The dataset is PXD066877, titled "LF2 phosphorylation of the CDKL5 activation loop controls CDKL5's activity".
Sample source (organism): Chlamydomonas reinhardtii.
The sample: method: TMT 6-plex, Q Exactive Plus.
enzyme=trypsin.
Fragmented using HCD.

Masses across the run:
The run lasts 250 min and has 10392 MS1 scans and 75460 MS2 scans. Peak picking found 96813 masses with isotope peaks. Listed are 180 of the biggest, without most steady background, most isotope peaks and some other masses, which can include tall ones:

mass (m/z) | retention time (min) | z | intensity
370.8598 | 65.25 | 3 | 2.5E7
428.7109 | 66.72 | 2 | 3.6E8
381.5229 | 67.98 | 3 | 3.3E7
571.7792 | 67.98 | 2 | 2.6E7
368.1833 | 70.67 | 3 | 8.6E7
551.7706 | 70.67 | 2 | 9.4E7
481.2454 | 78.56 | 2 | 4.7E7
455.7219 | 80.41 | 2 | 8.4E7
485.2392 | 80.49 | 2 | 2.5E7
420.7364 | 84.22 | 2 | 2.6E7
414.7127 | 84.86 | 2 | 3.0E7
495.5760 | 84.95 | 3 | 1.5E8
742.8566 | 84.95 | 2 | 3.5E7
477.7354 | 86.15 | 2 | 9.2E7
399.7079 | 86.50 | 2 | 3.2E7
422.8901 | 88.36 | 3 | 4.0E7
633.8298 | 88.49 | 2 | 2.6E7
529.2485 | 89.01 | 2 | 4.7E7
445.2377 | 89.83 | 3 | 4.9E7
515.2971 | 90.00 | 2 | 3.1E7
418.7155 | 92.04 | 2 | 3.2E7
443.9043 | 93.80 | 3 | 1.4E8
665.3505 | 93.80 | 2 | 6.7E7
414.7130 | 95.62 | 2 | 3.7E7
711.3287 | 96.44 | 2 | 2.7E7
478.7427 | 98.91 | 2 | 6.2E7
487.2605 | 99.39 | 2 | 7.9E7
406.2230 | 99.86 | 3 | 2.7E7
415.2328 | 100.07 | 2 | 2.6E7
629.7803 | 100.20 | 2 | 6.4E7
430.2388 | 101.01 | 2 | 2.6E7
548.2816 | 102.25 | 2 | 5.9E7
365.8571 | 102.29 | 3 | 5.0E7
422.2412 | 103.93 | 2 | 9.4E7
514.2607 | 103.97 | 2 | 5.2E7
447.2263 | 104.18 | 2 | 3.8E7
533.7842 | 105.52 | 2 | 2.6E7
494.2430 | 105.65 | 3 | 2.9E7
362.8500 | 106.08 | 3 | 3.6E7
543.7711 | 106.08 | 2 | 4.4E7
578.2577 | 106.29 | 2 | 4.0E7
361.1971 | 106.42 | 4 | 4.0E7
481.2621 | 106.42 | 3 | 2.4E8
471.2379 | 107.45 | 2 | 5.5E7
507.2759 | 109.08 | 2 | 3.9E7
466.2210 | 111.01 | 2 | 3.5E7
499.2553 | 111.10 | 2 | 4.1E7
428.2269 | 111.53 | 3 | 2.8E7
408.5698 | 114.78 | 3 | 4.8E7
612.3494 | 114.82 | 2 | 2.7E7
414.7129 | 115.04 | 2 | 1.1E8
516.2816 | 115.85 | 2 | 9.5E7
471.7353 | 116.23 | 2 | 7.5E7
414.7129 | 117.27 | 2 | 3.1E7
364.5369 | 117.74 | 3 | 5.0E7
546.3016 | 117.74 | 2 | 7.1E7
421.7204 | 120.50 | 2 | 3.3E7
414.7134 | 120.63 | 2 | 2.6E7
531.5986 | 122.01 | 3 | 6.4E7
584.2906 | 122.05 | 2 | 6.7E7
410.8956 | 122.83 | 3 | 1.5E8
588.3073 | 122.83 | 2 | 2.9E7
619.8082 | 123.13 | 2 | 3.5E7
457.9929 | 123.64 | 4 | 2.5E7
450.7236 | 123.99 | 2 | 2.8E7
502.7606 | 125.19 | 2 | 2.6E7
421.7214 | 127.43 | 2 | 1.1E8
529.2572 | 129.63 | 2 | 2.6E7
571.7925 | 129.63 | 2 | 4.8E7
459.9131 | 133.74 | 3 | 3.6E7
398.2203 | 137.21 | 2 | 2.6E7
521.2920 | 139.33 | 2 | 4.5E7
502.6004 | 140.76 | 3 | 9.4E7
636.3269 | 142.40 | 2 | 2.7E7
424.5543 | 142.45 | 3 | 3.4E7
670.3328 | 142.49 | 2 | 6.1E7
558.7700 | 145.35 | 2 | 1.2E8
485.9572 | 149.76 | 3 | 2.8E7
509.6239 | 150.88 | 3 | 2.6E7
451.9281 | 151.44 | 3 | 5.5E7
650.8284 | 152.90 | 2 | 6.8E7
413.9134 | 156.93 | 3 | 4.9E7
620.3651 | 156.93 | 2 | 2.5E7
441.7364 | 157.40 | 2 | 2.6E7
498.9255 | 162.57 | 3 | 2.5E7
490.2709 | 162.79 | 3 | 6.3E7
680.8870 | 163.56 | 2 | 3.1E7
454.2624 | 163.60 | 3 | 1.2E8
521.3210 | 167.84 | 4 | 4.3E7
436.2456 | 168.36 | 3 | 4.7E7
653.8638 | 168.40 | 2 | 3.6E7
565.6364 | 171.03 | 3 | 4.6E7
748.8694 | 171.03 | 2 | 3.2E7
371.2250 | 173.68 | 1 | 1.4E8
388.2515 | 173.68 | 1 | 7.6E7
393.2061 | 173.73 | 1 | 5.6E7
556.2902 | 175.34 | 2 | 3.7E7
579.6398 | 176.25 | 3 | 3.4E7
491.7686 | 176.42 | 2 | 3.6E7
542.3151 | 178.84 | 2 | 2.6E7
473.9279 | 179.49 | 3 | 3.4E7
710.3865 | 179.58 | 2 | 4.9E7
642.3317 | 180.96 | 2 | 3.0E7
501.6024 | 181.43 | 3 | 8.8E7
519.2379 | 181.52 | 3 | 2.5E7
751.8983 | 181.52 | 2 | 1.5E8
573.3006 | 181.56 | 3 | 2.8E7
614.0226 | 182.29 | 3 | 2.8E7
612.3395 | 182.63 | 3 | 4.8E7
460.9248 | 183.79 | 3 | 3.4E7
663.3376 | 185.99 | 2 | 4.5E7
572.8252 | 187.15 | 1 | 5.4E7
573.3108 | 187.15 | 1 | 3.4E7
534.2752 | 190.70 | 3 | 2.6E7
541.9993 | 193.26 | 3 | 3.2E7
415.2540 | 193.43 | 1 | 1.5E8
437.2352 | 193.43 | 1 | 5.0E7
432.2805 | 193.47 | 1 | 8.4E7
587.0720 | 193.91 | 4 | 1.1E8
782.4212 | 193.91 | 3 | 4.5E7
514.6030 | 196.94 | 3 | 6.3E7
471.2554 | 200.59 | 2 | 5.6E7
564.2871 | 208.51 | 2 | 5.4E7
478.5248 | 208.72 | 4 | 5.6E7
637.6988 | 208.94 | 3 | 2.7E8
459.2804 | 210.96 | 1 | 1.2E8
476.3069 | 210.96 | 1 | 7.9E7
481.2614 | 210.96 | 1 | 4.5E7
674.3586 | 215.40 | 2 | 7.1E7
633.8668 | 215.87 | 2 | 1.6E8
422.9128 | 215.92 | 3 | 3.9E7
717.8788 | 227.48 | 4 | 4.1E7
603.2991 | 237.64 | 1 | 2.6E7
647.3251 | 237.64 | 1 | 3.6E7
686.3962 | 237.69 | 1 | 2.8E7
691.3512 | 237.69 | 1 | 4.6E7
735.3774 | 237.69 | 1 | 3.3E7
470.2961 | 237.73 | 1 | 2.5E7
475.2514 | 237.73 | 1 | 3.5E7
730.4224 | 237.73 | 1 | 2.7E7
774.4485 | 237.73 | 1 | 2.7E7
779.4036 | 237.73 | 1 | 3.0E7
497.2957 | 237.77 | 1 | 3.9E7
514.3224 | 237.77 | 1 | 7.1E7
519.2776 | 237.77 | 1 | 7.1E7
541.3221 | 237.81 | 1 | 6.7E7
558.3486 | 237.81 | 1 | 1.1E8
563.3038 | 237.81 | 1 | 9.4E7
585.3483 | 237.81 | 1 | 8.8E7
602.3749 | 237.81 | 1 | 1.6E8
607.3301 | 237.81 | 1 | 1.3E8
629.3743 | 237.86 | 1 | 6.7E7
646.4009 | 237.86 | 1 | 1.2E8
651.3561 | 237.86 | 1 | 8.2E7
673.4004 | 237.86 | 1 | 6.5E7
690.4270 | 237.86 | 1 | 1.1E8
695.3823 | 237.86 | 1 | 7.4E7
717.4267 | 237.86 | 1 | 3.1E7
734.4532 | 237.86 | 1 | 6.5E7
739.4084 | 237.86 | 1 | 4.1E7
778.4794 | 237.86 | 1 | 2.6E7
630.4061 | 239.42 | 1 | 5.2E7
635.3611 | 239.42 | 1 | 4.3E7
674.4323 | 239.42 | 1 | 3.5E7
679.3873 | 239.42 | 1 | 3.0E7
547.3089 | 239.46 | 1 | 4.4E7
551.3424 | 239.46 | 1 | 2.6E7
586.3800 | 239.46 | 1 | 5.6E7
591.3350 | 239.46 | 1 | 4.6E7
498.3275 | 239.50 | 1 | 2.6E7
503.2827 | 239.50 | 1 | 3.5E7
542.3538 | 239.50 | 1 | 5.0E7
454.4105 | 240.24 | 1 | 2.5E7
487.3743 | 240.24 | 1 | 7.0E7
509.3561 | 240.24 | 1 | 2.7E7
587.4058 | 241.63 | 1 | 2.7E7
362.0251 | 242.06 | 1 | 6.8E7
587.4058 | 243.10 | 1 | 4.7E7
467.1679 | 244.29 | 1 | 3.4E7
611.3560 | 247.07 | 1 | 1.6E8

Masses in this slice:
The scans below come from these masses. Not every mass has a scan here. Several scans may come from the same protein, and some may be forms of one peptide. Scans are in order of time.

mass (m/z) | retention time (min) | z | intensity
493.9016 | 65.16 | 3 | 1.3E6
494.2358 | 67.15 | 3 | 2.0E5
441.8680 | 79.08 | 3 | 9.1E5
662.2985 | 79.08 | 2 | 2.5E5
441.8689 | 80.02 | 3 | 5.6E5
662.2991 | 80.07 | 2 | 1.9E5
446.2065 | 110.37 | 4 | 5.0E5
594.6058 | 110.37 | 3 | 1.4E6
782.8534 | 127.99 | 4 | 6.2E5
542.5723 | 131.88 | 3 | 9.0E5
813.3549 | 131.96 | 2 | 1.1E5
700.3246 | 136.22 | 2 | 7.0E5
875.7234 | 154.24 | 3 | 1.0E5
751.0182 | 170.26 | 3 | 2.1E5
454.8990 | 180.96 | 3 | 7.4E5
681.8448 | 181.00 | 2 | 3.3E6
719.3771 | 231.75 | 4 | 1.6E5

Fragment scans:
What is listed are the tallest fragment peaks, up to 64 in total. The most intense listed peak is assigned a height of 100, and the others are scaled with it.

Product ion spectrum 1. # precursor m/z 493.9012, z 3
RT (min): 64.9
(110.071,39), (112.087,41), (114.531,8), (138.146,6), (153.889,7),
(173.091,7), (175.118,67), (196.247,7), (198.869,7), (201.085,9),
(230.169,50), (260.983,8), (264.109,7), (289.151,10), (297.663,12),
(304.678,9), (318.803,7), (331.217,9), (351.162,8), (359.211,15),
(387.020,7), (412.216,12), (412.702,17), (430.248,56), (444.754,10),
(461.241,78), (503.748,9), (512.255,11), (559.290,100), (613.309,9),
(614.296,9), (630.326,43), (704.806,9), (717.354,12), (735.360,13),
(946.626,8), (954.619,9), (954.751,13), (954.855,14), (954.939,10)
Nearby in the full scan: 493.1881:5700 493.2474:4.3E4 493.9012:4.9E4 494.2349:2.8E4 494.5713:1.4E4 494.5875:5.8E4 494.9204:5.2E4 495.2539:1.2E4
Sequence: [TMT6plex]-EAEASAS[Phospho]GHRR (0.98)
Ion assignments:
175.118 y1
331.217 y2
359.211 b1
430.248 b2
559.290 b3
630.326 b4
717.354 b5
297.663 y5-H3PO4 2+
412.216 y8-H3PO4 2+
512.255 y10-H3PO4 2+
461.241 parent-H3PO4 3+
173.091 int(AE-CO)
201.085 int(AE)
110.071 imm. H
112.087 imm. R-NH3
230.169 cleaved tag

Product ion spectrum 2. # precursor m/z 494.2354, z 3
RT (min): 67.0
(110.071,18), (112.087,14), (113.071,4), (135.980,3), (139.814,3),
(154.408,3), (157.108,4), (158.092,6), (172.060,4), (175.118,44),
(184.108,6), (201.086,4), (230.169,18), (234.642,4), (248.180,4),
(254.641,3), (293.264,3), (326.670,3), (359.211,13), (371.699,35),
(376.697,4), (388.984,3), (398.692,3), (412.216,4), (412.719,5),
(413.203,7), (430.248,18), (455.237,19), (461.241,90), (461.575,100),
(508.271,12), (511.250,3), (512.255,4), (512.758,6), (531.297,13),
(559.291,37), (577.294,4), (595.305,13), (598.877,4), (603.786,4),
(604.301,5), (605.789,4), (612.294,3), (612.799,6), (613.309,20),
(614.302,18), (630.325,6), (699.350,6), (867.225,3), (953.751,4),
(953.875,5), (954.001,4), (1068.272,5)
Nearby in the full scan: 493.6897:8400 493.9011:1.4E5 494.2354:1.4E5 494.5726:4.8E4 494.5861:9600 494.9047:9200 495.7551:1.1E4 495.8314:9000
Sequence: [TMT6plex]-EAEAS[Phospho]ASGHRR via the M+1 peak (0.90); else [TMT6plex]-EAEASAS[Phospho]GHRR via the M+1 peak (0.05)
These differ only in where the modification sits.
Ion assignments under the best match:
175.118 y1
234.642 y3 2+
359.211 b1
430.248 b2
559.291 b3
630.325 b4
157.108 y1-H2O
158.092 y1-NH3
508.271 y4-NH3
254.641 y4-NH3 2+
595.305 y5-NH3
376.697 y7-H3PO4 2+
412.216 y8-H3PO4 2+
512.255 y10-H3PO4 2+
699.350 b5-H3PO4
604.301 b10-H3PO4 2+
531.297 a3
461.241 parent-H3PO4 3+
201.086 int(AE)
110.071 imm. H
112.087 imm. R-NH3
230.169 cleaved tag
412.719 y8-H3PO4 2+ isotope
461.575 parent-H3PO4 3+ isotope
512.758 y10-H3PO4 2+ isotope

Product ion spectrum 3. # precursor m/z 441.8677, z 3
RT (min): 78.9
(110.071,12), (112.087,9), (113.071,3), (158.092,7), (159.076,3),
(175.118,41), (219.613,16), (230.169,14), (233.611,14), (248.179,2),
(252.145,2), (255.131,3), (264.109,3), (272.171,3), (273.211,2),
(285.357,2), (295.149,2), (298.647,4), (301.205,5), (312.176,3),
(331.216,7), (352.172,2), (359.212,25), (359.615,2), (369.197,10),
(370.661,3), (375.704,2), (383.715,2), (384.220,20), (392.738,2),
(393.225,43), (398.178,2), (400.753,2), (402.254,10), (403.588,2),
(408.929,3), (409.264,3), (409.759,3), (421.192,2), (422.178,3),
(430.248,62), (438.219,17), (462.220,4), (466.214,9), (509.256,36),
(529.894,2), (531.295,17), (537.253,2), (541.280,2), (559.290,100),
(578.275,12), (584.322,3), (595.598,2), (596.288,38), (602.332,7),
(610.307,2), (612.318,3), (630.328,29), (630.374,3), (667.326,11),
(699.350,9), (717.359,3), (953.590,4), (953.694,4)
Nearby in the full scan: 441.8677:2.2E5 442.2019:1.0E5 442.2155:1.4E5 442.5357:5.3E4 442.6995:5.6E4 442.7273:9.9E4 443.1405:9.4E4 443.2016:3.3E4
Compared with scan 1, this peptide measures about 156.10 Da lighter. Shared peaks include scan 1's b1, b2, b3, b4, b5 and y1.
Sequence: [TMT6plex]-EAEASAS[Phospho]GHR (0.99)
Ion assignments:
175.118 y1
312.176 y2
369.197 y3
359.212 b1
430.248 b2
559.290 b3
630.328 b4
717.359 b5
158.092 y1-NH3
295.149 y2-NH3
352.172 y3-NH3
438.219 y4-H3PO4
219.613 y4-H3PO4 2+
509.256 y5-H3PO4
255.131 y5-H3PO4 2+
596.288 y6-H3PO4
298.647 y6-H3PO4 2+
667.326 y7-H3PO4
541.280 b3-H2O
612.318 b4-H2O
699.350 b5-H2O
331.216 a1
402.254 a2
531.295 a3
602.332 a4
159.076 int(AS)
110.071 imm. H
112.087 imm. R-NH3
230.169 cleaved tag

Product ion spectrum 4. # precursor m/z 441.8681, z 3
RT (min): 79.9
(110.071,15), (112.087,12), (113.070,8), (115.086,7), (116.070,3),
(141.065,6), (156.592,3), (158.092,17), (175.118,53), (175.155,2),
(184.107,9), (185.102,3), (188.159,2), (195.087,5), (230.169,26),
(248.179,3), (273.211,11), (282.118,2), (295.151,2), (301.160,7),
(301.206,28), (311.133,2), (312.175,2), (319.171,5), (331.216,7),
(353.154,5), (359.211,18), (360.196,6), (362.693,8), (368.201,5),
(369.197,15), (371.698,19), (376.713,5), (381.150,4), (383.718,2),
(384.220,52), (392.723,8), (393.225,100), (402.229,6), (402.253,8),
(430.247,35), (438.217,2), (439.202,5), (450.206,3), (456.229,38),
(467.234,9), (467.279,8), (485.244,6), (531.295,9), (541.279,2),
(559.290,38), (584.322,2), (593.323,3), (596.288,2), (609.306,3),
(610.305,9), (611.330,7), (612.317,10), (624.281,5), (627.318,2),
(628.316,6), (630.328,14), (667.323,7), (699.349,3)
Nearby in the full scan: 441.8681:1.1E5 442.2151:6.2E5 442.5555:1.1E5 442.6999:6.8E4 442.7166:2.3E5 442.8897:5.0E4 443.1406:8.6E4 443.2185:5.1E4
Same precursor as scan 3. A modification may sit on another residue here, which would move the fragments between the two sites. Recurring here: scan 3's b1, b2, b3, b4, y1, y2 and y3.
Sequence: [TMT6plex]-EAEAS[Phospho]ASGHR (0.98)
Ion assignments:
175.118 y1
312.175 y2
156.592 y2 2+
369.197 y3
185.102 y3 2+
456.229 y4
359.211 b1
430.247 b2
559.290 b3
630.328 b4
158.092 y1-NH3
295.151 y2-NH3
438.217 y4-H2O
439.202 y4-NH3
596.288 y6-H3PO4
667.323 y7-H3PO4
541.279 b3-H2O
612.317 b4-H2O
699.349 b5-H3PO4
331.216 a1
402.253 a2
531.295 a3
195.087 int(GH)
282.118 int(SGH)
353.154 int(ASGH)
110.071 imm. H
112.087 imm. R-NH3
230.169 cleaved tag

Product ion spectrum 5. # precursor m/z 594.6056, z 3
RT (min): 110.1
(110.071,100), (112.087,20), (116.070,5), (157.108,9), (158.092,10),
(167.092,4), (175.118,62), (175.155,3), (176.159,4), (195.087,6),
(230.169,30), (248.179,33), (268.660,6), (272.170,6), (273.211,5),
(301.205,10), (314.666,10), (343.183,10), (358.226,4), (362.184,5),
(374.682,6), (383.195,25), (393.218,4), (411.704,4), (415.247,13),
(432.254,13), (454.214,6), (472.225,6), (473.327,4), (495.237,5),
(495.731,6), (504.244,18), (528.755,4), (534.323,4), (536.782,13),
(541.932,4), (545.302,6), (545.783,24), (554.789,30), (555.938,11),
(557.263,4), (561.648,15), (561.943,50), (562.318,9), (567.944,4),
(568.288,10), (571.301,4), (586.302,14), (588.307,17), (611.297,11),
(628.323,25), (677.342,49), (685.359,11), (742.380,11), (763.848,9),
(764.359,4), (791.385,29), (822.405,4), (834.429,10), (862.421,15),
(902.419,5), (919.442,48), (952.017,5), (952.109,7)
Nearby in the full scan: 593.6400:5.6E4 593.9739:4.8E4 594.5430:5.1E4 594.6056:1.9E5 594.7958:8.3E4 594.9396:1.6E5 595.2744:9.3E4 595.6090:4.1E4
Sequence: [TMT6plex]-ANFDNAGHGGS[Phospho]GGRR (0.99)
Ion assignments:
175.118 y1
301.205 b1
415.247 b2
562.318 b3
677.342 b4
791.385 b5
862.421 b6
919.442 b7
528.755 b8 2+
557.263 b9 2+
157.108 y1-H2O
158.092 y1-NH3
571.301 y6-H3PO4
628.323 y7-H3PO4
314.666 y7-H3PO4 2+
383.195 y8-H3PO4 2+
822.405 y9-H3PO4
411.704 y9-H3PO4 2+
504.244 y11-H3PO4 2+
902.419 b7-NH3
273.211 a1
534.323 a3
834.429 a6
561.943 parent-H3PO4 3+
167.092 int(GH-CO)
195.087 int(GH)
110.071 imm. H
112.087 imm. R-NH3
230.169 cleaved tag

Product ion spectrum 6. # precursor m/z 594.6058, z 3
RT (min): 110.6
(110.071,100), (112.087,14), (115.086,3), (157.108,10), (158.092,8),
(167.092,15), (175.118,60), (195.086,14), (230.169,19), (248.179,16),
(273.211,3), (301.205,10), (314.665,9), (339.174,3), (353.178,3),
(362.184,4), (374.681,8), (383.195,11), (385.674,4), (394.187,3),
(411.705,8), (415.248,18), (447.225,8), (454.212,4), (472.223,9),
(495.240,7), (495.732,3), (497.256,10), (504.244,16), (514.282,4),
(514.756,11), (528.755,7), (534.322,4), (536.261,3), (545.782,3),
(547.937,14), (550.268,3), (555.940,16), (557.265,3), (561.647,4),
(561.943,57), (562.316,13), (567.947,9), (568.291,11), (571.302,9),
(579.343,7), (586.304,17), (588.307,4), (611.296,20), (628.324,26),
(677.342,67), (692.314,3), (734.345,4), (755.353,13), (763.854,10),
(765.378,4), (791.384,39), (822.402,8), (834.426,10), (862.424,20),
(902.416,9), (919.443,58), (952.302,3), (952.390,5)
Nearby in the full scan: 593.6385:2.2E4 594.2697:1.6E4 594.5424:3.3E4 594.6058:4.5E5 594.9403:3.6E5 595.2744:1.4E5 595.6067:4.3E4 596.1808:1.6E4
Same precursor as scan 5. Recurring here: scan 5's b3, b4, b5, b6, b7, b8 2+, b9 2+ and y1.
Sequence: [TMT6plex]-ANFDNAGHGGS[Phospho]GGRR (0.99)
Ion assignments:
175.118 y1
301.205 b1
415.248 b2
562.316 b3
677.342 b4
791.384 b5
862.424 b6
919.443 b7
528.755 b8 2+
557.265 b9 2+
157.108 y1-H2O
158.092 y1-NH3
514.282 y5-H3PO4
571.302 y6-H3PO4
628.324 y7-H3PO4
314.665 y7-H3PO4 2+
765.378 y8-H3PO4
383.195 y8-H3PO4 2+
822.402 y9-H3PO4
411.705 y9-H3PO4 2+
447.225 y10-H3PO4 2+
504.244 y11-H3PO4 2+
692.314 y14-H3PO4 2+
902.416 b7-NH3
755.353 b14-H3PO4 2+
273.211 a1
534.322 a3
834.426 a6
561.943 parent-H3PO4 3+
167.092 int(GH-CO)
195.086 int(GH)
110.071 imm. H
112.087 imm. R-NH3
230.169 cleaved tag

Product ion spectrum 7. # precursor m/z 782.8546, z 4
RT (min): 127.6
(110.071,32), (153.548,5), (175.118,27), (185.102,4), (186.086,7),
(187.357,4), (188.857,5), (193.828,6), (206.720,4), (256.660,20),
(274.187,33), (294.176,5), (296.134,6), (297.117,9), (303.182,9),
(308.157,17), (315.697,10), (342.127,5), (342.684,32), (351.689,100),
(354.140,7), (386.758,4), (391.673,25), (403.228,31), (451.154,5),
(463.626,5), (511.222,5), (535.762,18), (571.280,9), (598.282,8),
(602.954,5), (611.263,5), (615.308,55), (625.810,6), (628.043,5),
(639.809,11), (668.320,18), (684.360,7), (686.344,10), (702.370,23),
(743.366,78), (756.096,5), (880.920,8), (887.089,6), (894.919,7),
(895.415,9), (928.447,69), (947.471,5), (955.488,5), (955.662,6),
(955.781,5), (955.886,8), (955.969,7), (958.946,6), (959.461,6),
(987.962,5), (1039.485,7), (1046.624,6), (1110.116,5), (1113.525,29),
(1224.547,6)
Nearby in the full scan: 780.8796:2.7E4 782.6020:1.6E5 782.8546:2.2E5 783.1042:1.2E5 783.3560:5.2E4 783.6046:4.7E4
Sequence: [TMT6plex]-RGS[Phospho]GN[Deamidated]GGAGGSAHGPGGGGQQGQGQGAPDEVR via the M+1 peak (0.90)
Ion assignments:
175.118 y1
274.187 y2
403.228 y3
615.308 y5
308.157 y5 2+
686.344 y6
743.366 y7
928.447 y9
1113.525 y11
391.673 b5 2+
598.282 y5-NH3
1039.485 y10-NH3
1224.547 y12-NH3
256.660 b3-H3PO4 2+
684.360 b5-H3PO4
342.684 b5-H3PO4 2+
535.762 b11-H3PO4 2+
571.280 b12-H3PO4 2+
611.263 b12-H2O 2+
639.809 b13-H3PO4 2+
668.320 b14-H3PO4 2+
894.919 b20-H3PO4 2+
958.946 b21-H3PO4 2+
186.086 int(GQ)
296.134 int(SAH)
342.127 int(PDE)
110.071 imm. H
895.415 b20-H3PO4 2+ isotope

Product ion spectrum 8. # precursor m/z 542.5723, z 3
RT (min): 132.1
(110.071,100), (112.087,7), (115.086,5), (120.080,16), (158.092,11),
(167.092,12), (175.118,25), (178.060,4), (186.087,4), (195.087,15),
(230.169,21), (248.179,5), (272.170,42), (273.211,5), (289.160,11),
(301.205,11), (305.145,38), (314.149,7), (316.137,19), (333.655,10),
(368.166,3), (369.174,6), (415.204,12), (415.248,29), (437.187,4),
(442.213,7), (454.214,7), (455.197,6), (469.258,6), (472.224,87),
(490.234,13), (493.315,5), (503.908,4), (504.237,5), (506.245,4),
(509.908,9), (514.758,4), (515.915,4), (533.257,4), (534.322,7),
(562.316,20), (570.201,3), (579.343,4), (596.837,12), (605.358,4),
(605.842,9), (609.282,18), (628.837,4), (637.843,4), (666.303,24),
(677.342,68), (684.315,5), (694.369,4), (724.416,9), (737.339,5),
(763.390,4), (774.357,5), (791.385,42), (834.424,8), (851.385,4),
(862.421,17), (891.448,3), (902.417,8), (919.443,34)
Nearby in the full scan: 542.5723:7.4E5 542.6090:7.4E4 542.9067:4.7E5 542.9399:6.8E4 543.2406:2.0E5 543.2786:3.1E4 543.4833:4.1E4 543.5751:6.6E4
Relative to scan 5, the neutral mass is about 156.10 Da lighter. The peaks in common include that scan's b1, b2, b3, b4, b5, b6, b7 and y1.
Sequence: [TMT6plex]-ANFDNAGHGGS[Phospho]GGR (0.99)
Ion assignments:
175.118 y1
289.160 y3
570.201 y6
301.205 b1
415.248 b2
562.316 b3
677.342 b4
791.385 b5
862.421 b6
919.443 b7
158.092 y1-NH3
415.204 y5-H3PO4
472.224 y6-H3PO4
609.282 y7-H3PO4
305.145 y7-H3PO4 2+
666.303 y8-H3PO4
333.655 y8-H3PO4 2+
737.339 y9-H3PO4
369.174 y9-H3PO4 2+
851.385 y10-H3PO4
774.357 b5-NH3
902.417 b7-NH3
273.211 a1
534.322 a3
763.390 a5
834.424 a6
891.448 a7
509.908 parent-H3PO4 3+
167.092 int(GH-CO)
186.087 int(NA)
195.087 int(GH)
110.071 imm. H
112.087 imm. R-NH3
120.080 imm. F
230.169 cleaved tag

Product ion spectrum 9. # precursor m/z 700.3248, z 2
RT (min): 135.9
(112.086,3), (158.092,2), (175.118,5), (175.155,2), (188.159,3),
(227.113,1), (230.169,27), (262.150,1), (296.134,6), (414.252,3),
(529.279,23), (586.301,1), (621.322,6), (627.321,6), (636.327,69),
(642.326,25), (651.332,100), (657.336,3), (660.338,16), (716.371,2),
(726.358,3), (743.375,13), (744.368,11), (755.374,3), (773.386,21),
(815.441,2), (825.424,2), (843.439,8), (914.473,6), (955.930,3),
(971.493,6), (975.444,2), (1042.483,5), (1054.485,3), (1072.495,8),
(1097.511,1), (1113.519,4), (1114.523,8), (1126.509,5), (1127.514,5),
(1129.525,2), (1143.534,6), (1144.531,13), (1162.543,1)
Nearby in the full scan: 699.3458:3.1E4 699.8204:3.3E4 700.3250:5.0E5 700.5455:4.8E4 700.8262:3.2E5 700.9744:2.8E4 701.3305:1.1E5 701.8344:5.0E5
Sequence: [TMT6plex]-PSDGASVAGS[Phospho]SR (0.90); else [TMT6plex]-PSDGASVAGSS[Phospho]R (0.10)
These differ only in where the modification sits.
Ion assignments under the best match:
175.118 y1
262.150 y2
414.252 b2
529.279 b3
586.301 b4
657.336 b5
744.368 b6
843.439 b7
914.473 b8
971.493 b9
158.092 y1-NH3
716.371 y8-H3PO4
773.386 y9-H3PO4
975.444 y11-H3PO4
726.358 b6-H2O
825.424 b7-H2O
815.441 a7
651.332 parent-H3PO4 2+
112.086 imm. R-NH3
230.169 cleaved tag

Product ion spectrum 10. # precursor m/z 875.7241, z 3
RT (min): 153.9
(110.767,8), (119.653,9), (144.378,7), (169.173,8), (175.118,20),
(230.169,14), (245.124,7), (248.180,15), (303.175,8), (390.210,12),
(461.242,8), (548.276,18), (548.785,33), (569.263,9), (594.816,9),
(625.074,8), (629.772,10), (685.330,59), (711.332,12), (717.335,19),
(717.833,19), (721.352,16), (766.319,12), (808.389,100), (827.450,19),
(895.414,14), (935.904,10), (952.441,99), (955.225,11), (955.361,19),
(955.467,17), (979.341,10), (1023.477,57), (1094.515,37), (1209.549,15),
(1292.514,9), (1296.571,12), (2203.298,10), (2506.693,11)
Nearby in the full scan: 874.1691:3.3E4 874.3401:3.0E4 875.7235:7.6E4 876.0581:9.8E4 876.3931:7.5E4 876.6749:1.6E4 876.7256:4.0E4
Sequence: [TMT6plex]-RM[Oxidation]STAGGS[Phospho]AGGASDAAGSPYSASAGR (0.40); else [TMT6plex]-RM[Oxidation]S[Phospho]TAGGSAGGASDAAGSPYSASAGR (0.35); else [TMT6plex]-RM[Oxidation]ST[Phospho]AGGSAGGASDAAGSPYSASAGR (0.20)
These differ only in where the modification sits.
Ion assignments under the best match:
175.118 y1
303.175 y3
390.210 y4
461.242 y5
548.276 y6
711.332 y7
808.389 y8
895.414 y9
952.441 y10
1023.477 y11
1094.515 y12
1209.549 y13
1296.571 y14
629.772 b11 2+
766.319 b14 2+
717.335 b14-H3PO4 2+
230.169 cleaved tag
717.833 b14-H3PO4 2+ isotope

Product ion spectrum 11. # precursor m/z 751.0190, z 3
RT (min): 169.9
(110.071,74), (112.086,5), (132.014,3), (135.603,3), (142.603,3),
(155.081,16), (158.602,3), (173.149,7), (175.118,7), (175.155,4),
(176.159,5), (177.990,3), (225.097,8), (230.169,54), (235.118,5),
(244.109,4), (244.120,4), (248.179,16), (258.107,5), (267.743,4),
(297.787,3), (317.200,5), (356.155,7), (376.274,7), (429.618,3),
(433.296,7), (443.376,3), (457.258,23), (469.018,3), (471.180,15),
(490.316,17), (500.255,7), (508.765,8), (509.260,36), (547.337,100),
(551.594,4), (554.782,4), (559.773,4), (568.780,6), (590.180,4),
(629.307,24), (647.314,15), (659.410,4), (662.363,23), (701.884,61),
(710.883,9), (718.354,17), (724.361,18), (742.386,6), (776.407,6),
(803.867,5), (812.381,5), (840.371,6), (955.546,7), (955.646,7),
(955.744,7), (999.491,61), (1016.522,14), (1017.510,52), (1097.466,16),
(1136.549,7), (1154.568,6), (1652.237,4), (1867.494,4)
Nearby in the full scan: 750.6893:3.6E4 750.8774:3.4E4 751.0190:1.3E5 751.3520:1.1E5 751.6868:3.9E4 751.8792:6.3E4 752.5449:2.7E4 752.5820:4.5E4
Sequence: [TMT6plex]-SGTGDLAADHPGS[Phospho]NN[Deamidated]GGGK[TMT6plex] (0.90)
Ion assignments:
376.274 y1
433.296 y2
490.316 y3
547.337 y4
662.363 y5
776.407 y6
1097.466 y9
317.200 b1
647.314 b5
1017.510 b9
1154.568 b10
500.255 y9-H3PO4 2+
457.258 b3-H2O
629.307 b5-H2O
742.386 b6-H2O
999.491 b9-H2O
1136.549 b10-H2O
568.780 b10-H2O 2+
803.867 b15-H3PO4 2+
718.354 parent-H3PO4 3+
155.081 int(PG)
235.118 int(HP)
258.107 int(AAD)
110.071 imm. H
230.169 cleaved tag

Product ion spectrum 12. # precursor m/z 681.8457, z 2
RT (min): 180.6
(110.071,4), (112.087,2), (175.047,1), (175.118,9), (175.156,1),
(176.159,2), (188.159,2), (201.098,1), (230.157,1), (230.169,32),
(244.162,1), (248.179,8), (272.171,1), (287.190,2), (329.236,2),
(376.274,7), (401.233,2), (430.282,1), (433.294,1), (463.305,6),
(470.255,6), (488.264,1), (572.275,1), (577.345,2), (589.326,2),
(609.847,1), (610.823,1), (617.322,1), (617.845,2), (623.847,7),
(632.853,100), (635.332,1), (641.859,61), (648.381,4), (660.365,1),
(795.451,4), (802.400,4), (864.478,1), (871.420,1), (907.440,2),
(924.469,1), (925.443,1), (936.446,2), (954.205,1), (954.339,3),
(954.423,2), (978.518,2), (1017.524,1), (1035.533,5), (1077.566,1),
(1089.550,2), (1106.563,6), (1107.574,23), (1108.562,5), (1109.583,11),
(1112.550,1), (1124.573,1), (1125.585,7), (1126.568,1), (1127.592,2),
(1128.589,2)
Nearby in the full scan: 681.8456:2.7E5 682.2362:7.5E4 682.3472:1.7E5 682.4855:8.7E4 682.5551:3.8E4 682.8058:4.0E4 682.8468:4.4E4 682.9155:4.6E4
Sequence: [TMT6plex]-GGGS[Phospho]FANSK[TMT6plex] (0.99)
Ion assignments:
376.274 y1
463.305 y2
577.345 y3
648.381 y4
795.451 y5
287.190 b1
401.233 b3
864.478 y6-H3PO4
978.518 y8-H3PO4
470.255 b4-H3PO4
617.322 b5-H3PO4
802.400 b7-H3PO4
632.853 parent-H3PO4 2+
230.169 cleaved tag

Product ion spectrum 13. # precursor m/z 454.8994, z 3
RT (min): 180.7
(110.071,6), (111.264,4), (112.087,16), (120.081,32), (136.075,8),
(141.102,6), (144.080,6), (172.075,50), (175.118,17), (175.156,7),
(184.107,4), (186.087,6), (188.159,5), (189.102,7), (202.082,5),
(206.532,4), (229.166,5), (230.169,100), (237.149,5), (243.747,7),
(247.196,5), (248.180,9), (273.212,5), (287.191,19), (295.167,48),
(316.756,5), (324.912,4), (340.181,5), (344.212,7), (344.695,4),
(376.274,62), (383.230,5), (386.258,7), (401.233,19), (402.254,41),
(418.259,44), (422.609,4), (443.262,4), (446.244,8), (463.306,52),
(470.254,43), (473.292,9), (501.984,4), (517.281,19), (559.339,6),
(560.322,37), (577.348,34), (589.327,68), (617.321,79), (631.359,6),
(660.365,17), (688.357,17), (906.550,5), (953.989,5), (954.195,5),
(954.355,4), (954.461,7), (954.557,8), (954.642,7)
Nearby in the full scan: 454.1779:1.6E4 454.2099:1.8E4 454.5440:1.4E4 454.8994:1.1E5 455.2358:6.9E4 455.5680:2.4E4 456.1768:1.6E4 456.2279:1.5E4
The same neutral mass as scan 12, in a different charge state and at about the same time. The peaks in common include scan 12's b1, b3, y1, y2 and y3.
Sequence: [TMT6plex]-GGGS[Phospho]FANSK[TMT6plex] (0.99)
Ion assignments:
376.274 y1
463.306 y2
577.348 y3
287.191 b1
344.212 b2
401.233 b3
559.339 y3-H2O
560.322 y3-NH3
631.359 y4-NH3
470.254 b4-H3PO4
617.321 b5-H3PO4
688.357 b6-H3PO4
186.087 int(AN)
202.082 int(NS)
120.081 imm. F
230.169 cleaved tag

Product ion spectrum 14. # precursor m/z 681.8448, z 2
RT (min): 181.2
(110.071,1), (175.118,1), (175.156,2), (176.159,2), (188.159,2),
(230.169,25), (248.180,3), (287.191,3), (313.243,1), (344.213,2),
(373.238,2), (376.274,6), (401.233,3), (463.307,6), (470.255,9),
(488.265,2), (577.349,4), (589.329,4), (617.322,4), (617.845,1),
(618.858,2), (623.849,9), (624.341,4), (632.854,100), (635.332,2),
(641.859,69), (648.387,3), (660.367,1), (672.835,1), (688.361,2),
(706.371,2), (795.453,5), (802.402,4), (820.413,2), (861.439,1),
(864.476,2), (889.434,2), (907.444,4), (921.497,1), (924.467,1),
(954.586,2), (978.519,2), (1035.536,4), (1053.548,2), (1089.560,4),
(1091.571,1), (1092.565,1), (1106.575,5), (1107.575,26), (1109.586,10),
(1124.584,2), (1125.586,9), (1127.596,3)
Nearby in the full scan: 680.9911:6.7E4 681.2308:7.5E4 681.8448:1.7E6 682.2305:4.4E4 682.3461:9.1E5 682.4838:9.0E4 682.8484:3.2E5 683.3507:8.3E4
The same neutral mass as scan 13, in a different charge state. Shared peaks include scan 13's b1, b2, b3, y1, y2 and y3.
Sequence: [TMT6plex]-GGGS[Phospho]FANSK[TMT6plex] (0.99)
Ion assignments:
376.274 y1
463.307 y2
577.349 y3
648.387 y4
795.453 y5
287.191 b1
344.213 b2
401.233 b3
864.476 y6-H3PO4
921.497 y7-H3PO4
978.519 y8-H3PO4
470.255 b4-H3PO4
617.322 b5-H3PO4
688.361 b6-H3PO4
802.402 b7-H3PO4
889.434 b8-H3PO4
373.238 a3
632.854 parent-H3PO4 2+
672.835 parent-H2O 2+
230.169 cleaved tag

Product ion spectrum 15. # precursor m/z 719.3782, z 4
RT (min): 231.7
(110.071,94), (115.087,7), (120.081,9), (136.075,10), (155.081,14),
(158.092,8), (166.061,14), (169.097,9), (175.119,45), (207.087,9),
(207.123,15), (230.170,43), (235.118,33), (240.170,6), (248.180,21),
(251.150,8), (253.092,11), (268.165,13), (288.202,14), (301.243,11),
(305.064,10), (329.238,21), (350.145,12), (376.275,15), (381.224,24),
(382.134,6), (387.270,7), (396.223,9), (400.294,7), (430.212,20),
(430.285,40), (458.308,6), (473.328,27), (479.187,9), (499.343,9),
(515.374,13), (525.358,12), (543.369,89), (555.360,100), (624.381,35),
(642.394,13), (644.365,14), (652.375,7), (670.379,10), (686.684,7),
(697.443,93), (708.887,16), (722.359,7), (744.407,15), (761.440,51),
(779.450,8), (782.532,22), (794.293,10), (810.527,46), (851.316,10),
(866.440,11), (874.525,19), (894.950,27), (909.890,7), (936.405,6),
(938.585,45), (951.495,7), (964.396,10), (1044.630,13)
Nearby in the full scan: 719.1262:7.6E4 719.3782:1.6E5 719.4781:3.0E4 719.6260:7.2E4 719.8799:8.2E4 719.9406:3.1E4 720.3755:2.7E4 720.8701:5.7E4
Sequence: [TMT6plex]-VTLPGIQPHDEAEDGILHS[Phospho]PAVLR via the M+1 peak (0.99)
Ion assignments:
175.119 y1
288.202 y2
387.270 y3
458.308 y4
555.360 y5
722.359 y6
430.212 y7 2+
329.238 b1
430.285 b2
543.369 b3
697.443 b5
810.527 b6
938.585 b7
644.365 b10 2+
708.887 b11 2+
744.407 b12 2+
866.440 b14 2+
894.950 b15 2+
951.495 b16 2+
158.092 y1-NH3
624.381 y6-H3PO4
761.440 y7-H3PO4
381.224 y7-H3PO4 2+
874.525 y8-H3PO4
1044.630 y10-H3PO4
525.358 b3-H2O
301.243 a1
515.374 a3
782.532 a6
155.081 int(PG)
169.097 int(PA)
207.123 int(PH-CO)
235.118 int(PH)
251.150 int(LH)
253.092 int(HD)
268.165 int(LPG)
305.064 int(HS[Phospho])
350.145 int(PHD)
382.134 int(HDE)
396.223 int(PGIQ)
479.187 int(PHDE)
110.071 imm. H
230.170 cleaved tag

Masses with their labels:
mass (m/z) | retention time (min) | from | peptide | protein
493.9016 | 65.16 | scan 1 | [TMT6plex]-EAEASAS[Phospho]GHRR | Ion transport domain-containing protein (A8HPX4)
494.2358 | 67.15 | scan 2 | [TMT6plex]-EAEAS[Phospho]ASGHRR via the M+1 peak (site uncertain) | Ion transport domain-containing protein (A8HPX4)
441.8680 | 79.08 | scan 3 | [TMT6plex]-EAEASAS[Phospho]GHR | Ion transport domain-containing protein (A8HPX4)
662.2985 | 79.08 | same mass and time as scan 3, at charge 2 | [TMT6plex]-EAEASAS[Phospho]GHR | Ion transport domain-containing protein (A8HPX4)
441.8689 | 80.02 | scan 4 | [TMT6plex]-EAEAS[Phospho]ASGHR | Ion transport domain-containing protein (A8HPX4)
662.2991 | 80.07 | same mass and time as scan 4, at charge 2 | [TMT6plex]-EAEAS[Phospho]ASGHR | Ion transport domain-containing protein (A8HPX4)
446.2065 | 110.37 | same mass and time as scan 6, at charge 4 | [TMT6plex]-ANFDNAGHGGS[Phospho]GGRR | PAS domain-containing protein (A0A2K3DGM5)
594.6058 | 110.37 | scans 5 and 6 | [TMT6plex]-ANFDNAGHGGS[Phospho]GGRR | PAS domain-containing protein (A0A2K3DGM5)
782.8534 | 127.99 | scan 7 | [TMT6plex]-RGS[Phospho]GN[Deamidated]GGAGGSAHGPGGGGQQGQGQGAPDEVR via the M+1 peak | Ion transport domain-containing protein (A8HPX4)
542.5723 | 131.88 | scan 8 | [TMT6plex]-ANFDNAGHGGS[Phospho]GGR | PAS domain-containing protein (A0A2K3DGM5)
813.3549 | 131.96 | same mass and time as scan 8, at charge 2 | [TMT6plex]-ANFDNAGHGGS[Phospho]GGR | PAS domain-containing protein (A0A2K3DGM5)
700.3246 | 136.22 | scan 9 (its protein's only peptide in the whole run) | [TMT6plex]-PSDGASVAGS[Phospho]SR (site uncertain) | EF-hand domain-containing protein (A0A2K3CXT1) (rests on one peptide)
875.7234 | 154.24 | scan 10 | [TMT6plex]-RM[Oxidation]STAGGS[Phospho]AGGASDAAGSPYSASAGR (site uncertain) | Ion transport domain-containing protein (A8HPX4)
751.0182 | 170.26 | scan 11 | [TMT6plex]-SGTGDLAADHPGS[Phospho]NN[Deamidated]GGGK[TMT6plex] | PAS domain-containing protein (A0A2K3DGM5)
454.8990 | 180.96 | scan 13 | [TMT6plex]-GGGS[Phospho]FANSK[TMT6plex] | PAS domain-containing protein (A0A2K3DGM5)
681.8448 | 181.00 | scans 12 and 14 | [TMT6plex]-GGGS[Phospho]FANSK[TMT6plex] | PAS domain-containing protein (A0A2K3DGM5)
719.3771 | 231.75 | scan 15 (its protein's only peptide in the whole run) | [TMT6plex]-VTLPGIQPHDEAEDGILHS[Phospho]PAVLR via the M+1 peak | EF-hand domain-containing protein (A0A2K3CXT1) (rests on one peptide)

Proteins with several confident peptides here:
- Scans 1, 2, 3, 4, 7 and 10: 4 peptides of Ion transport domain-containing protein (CHLRE_01g022150v5, A8HPX4). These scans cover residues 140-175 and 545-576 of its 732 residues.
- Scans 5, 6, 8, 11, 12, 13 and 14: 4 peptides of PAS domain-containing protein (CHLRE_08g362100v5, A0A2K3DGM5). These scans cover residues 2300-2333 and 2838-2846 of its 2848 residues.
- Scans 9 and 15: 2 peptides of EF-hand domain-containing protein (CHLRE_14g618750v5, A0A2K3CXT1). These scans cover residues 2-13 and 825-848 of its 1138 residues.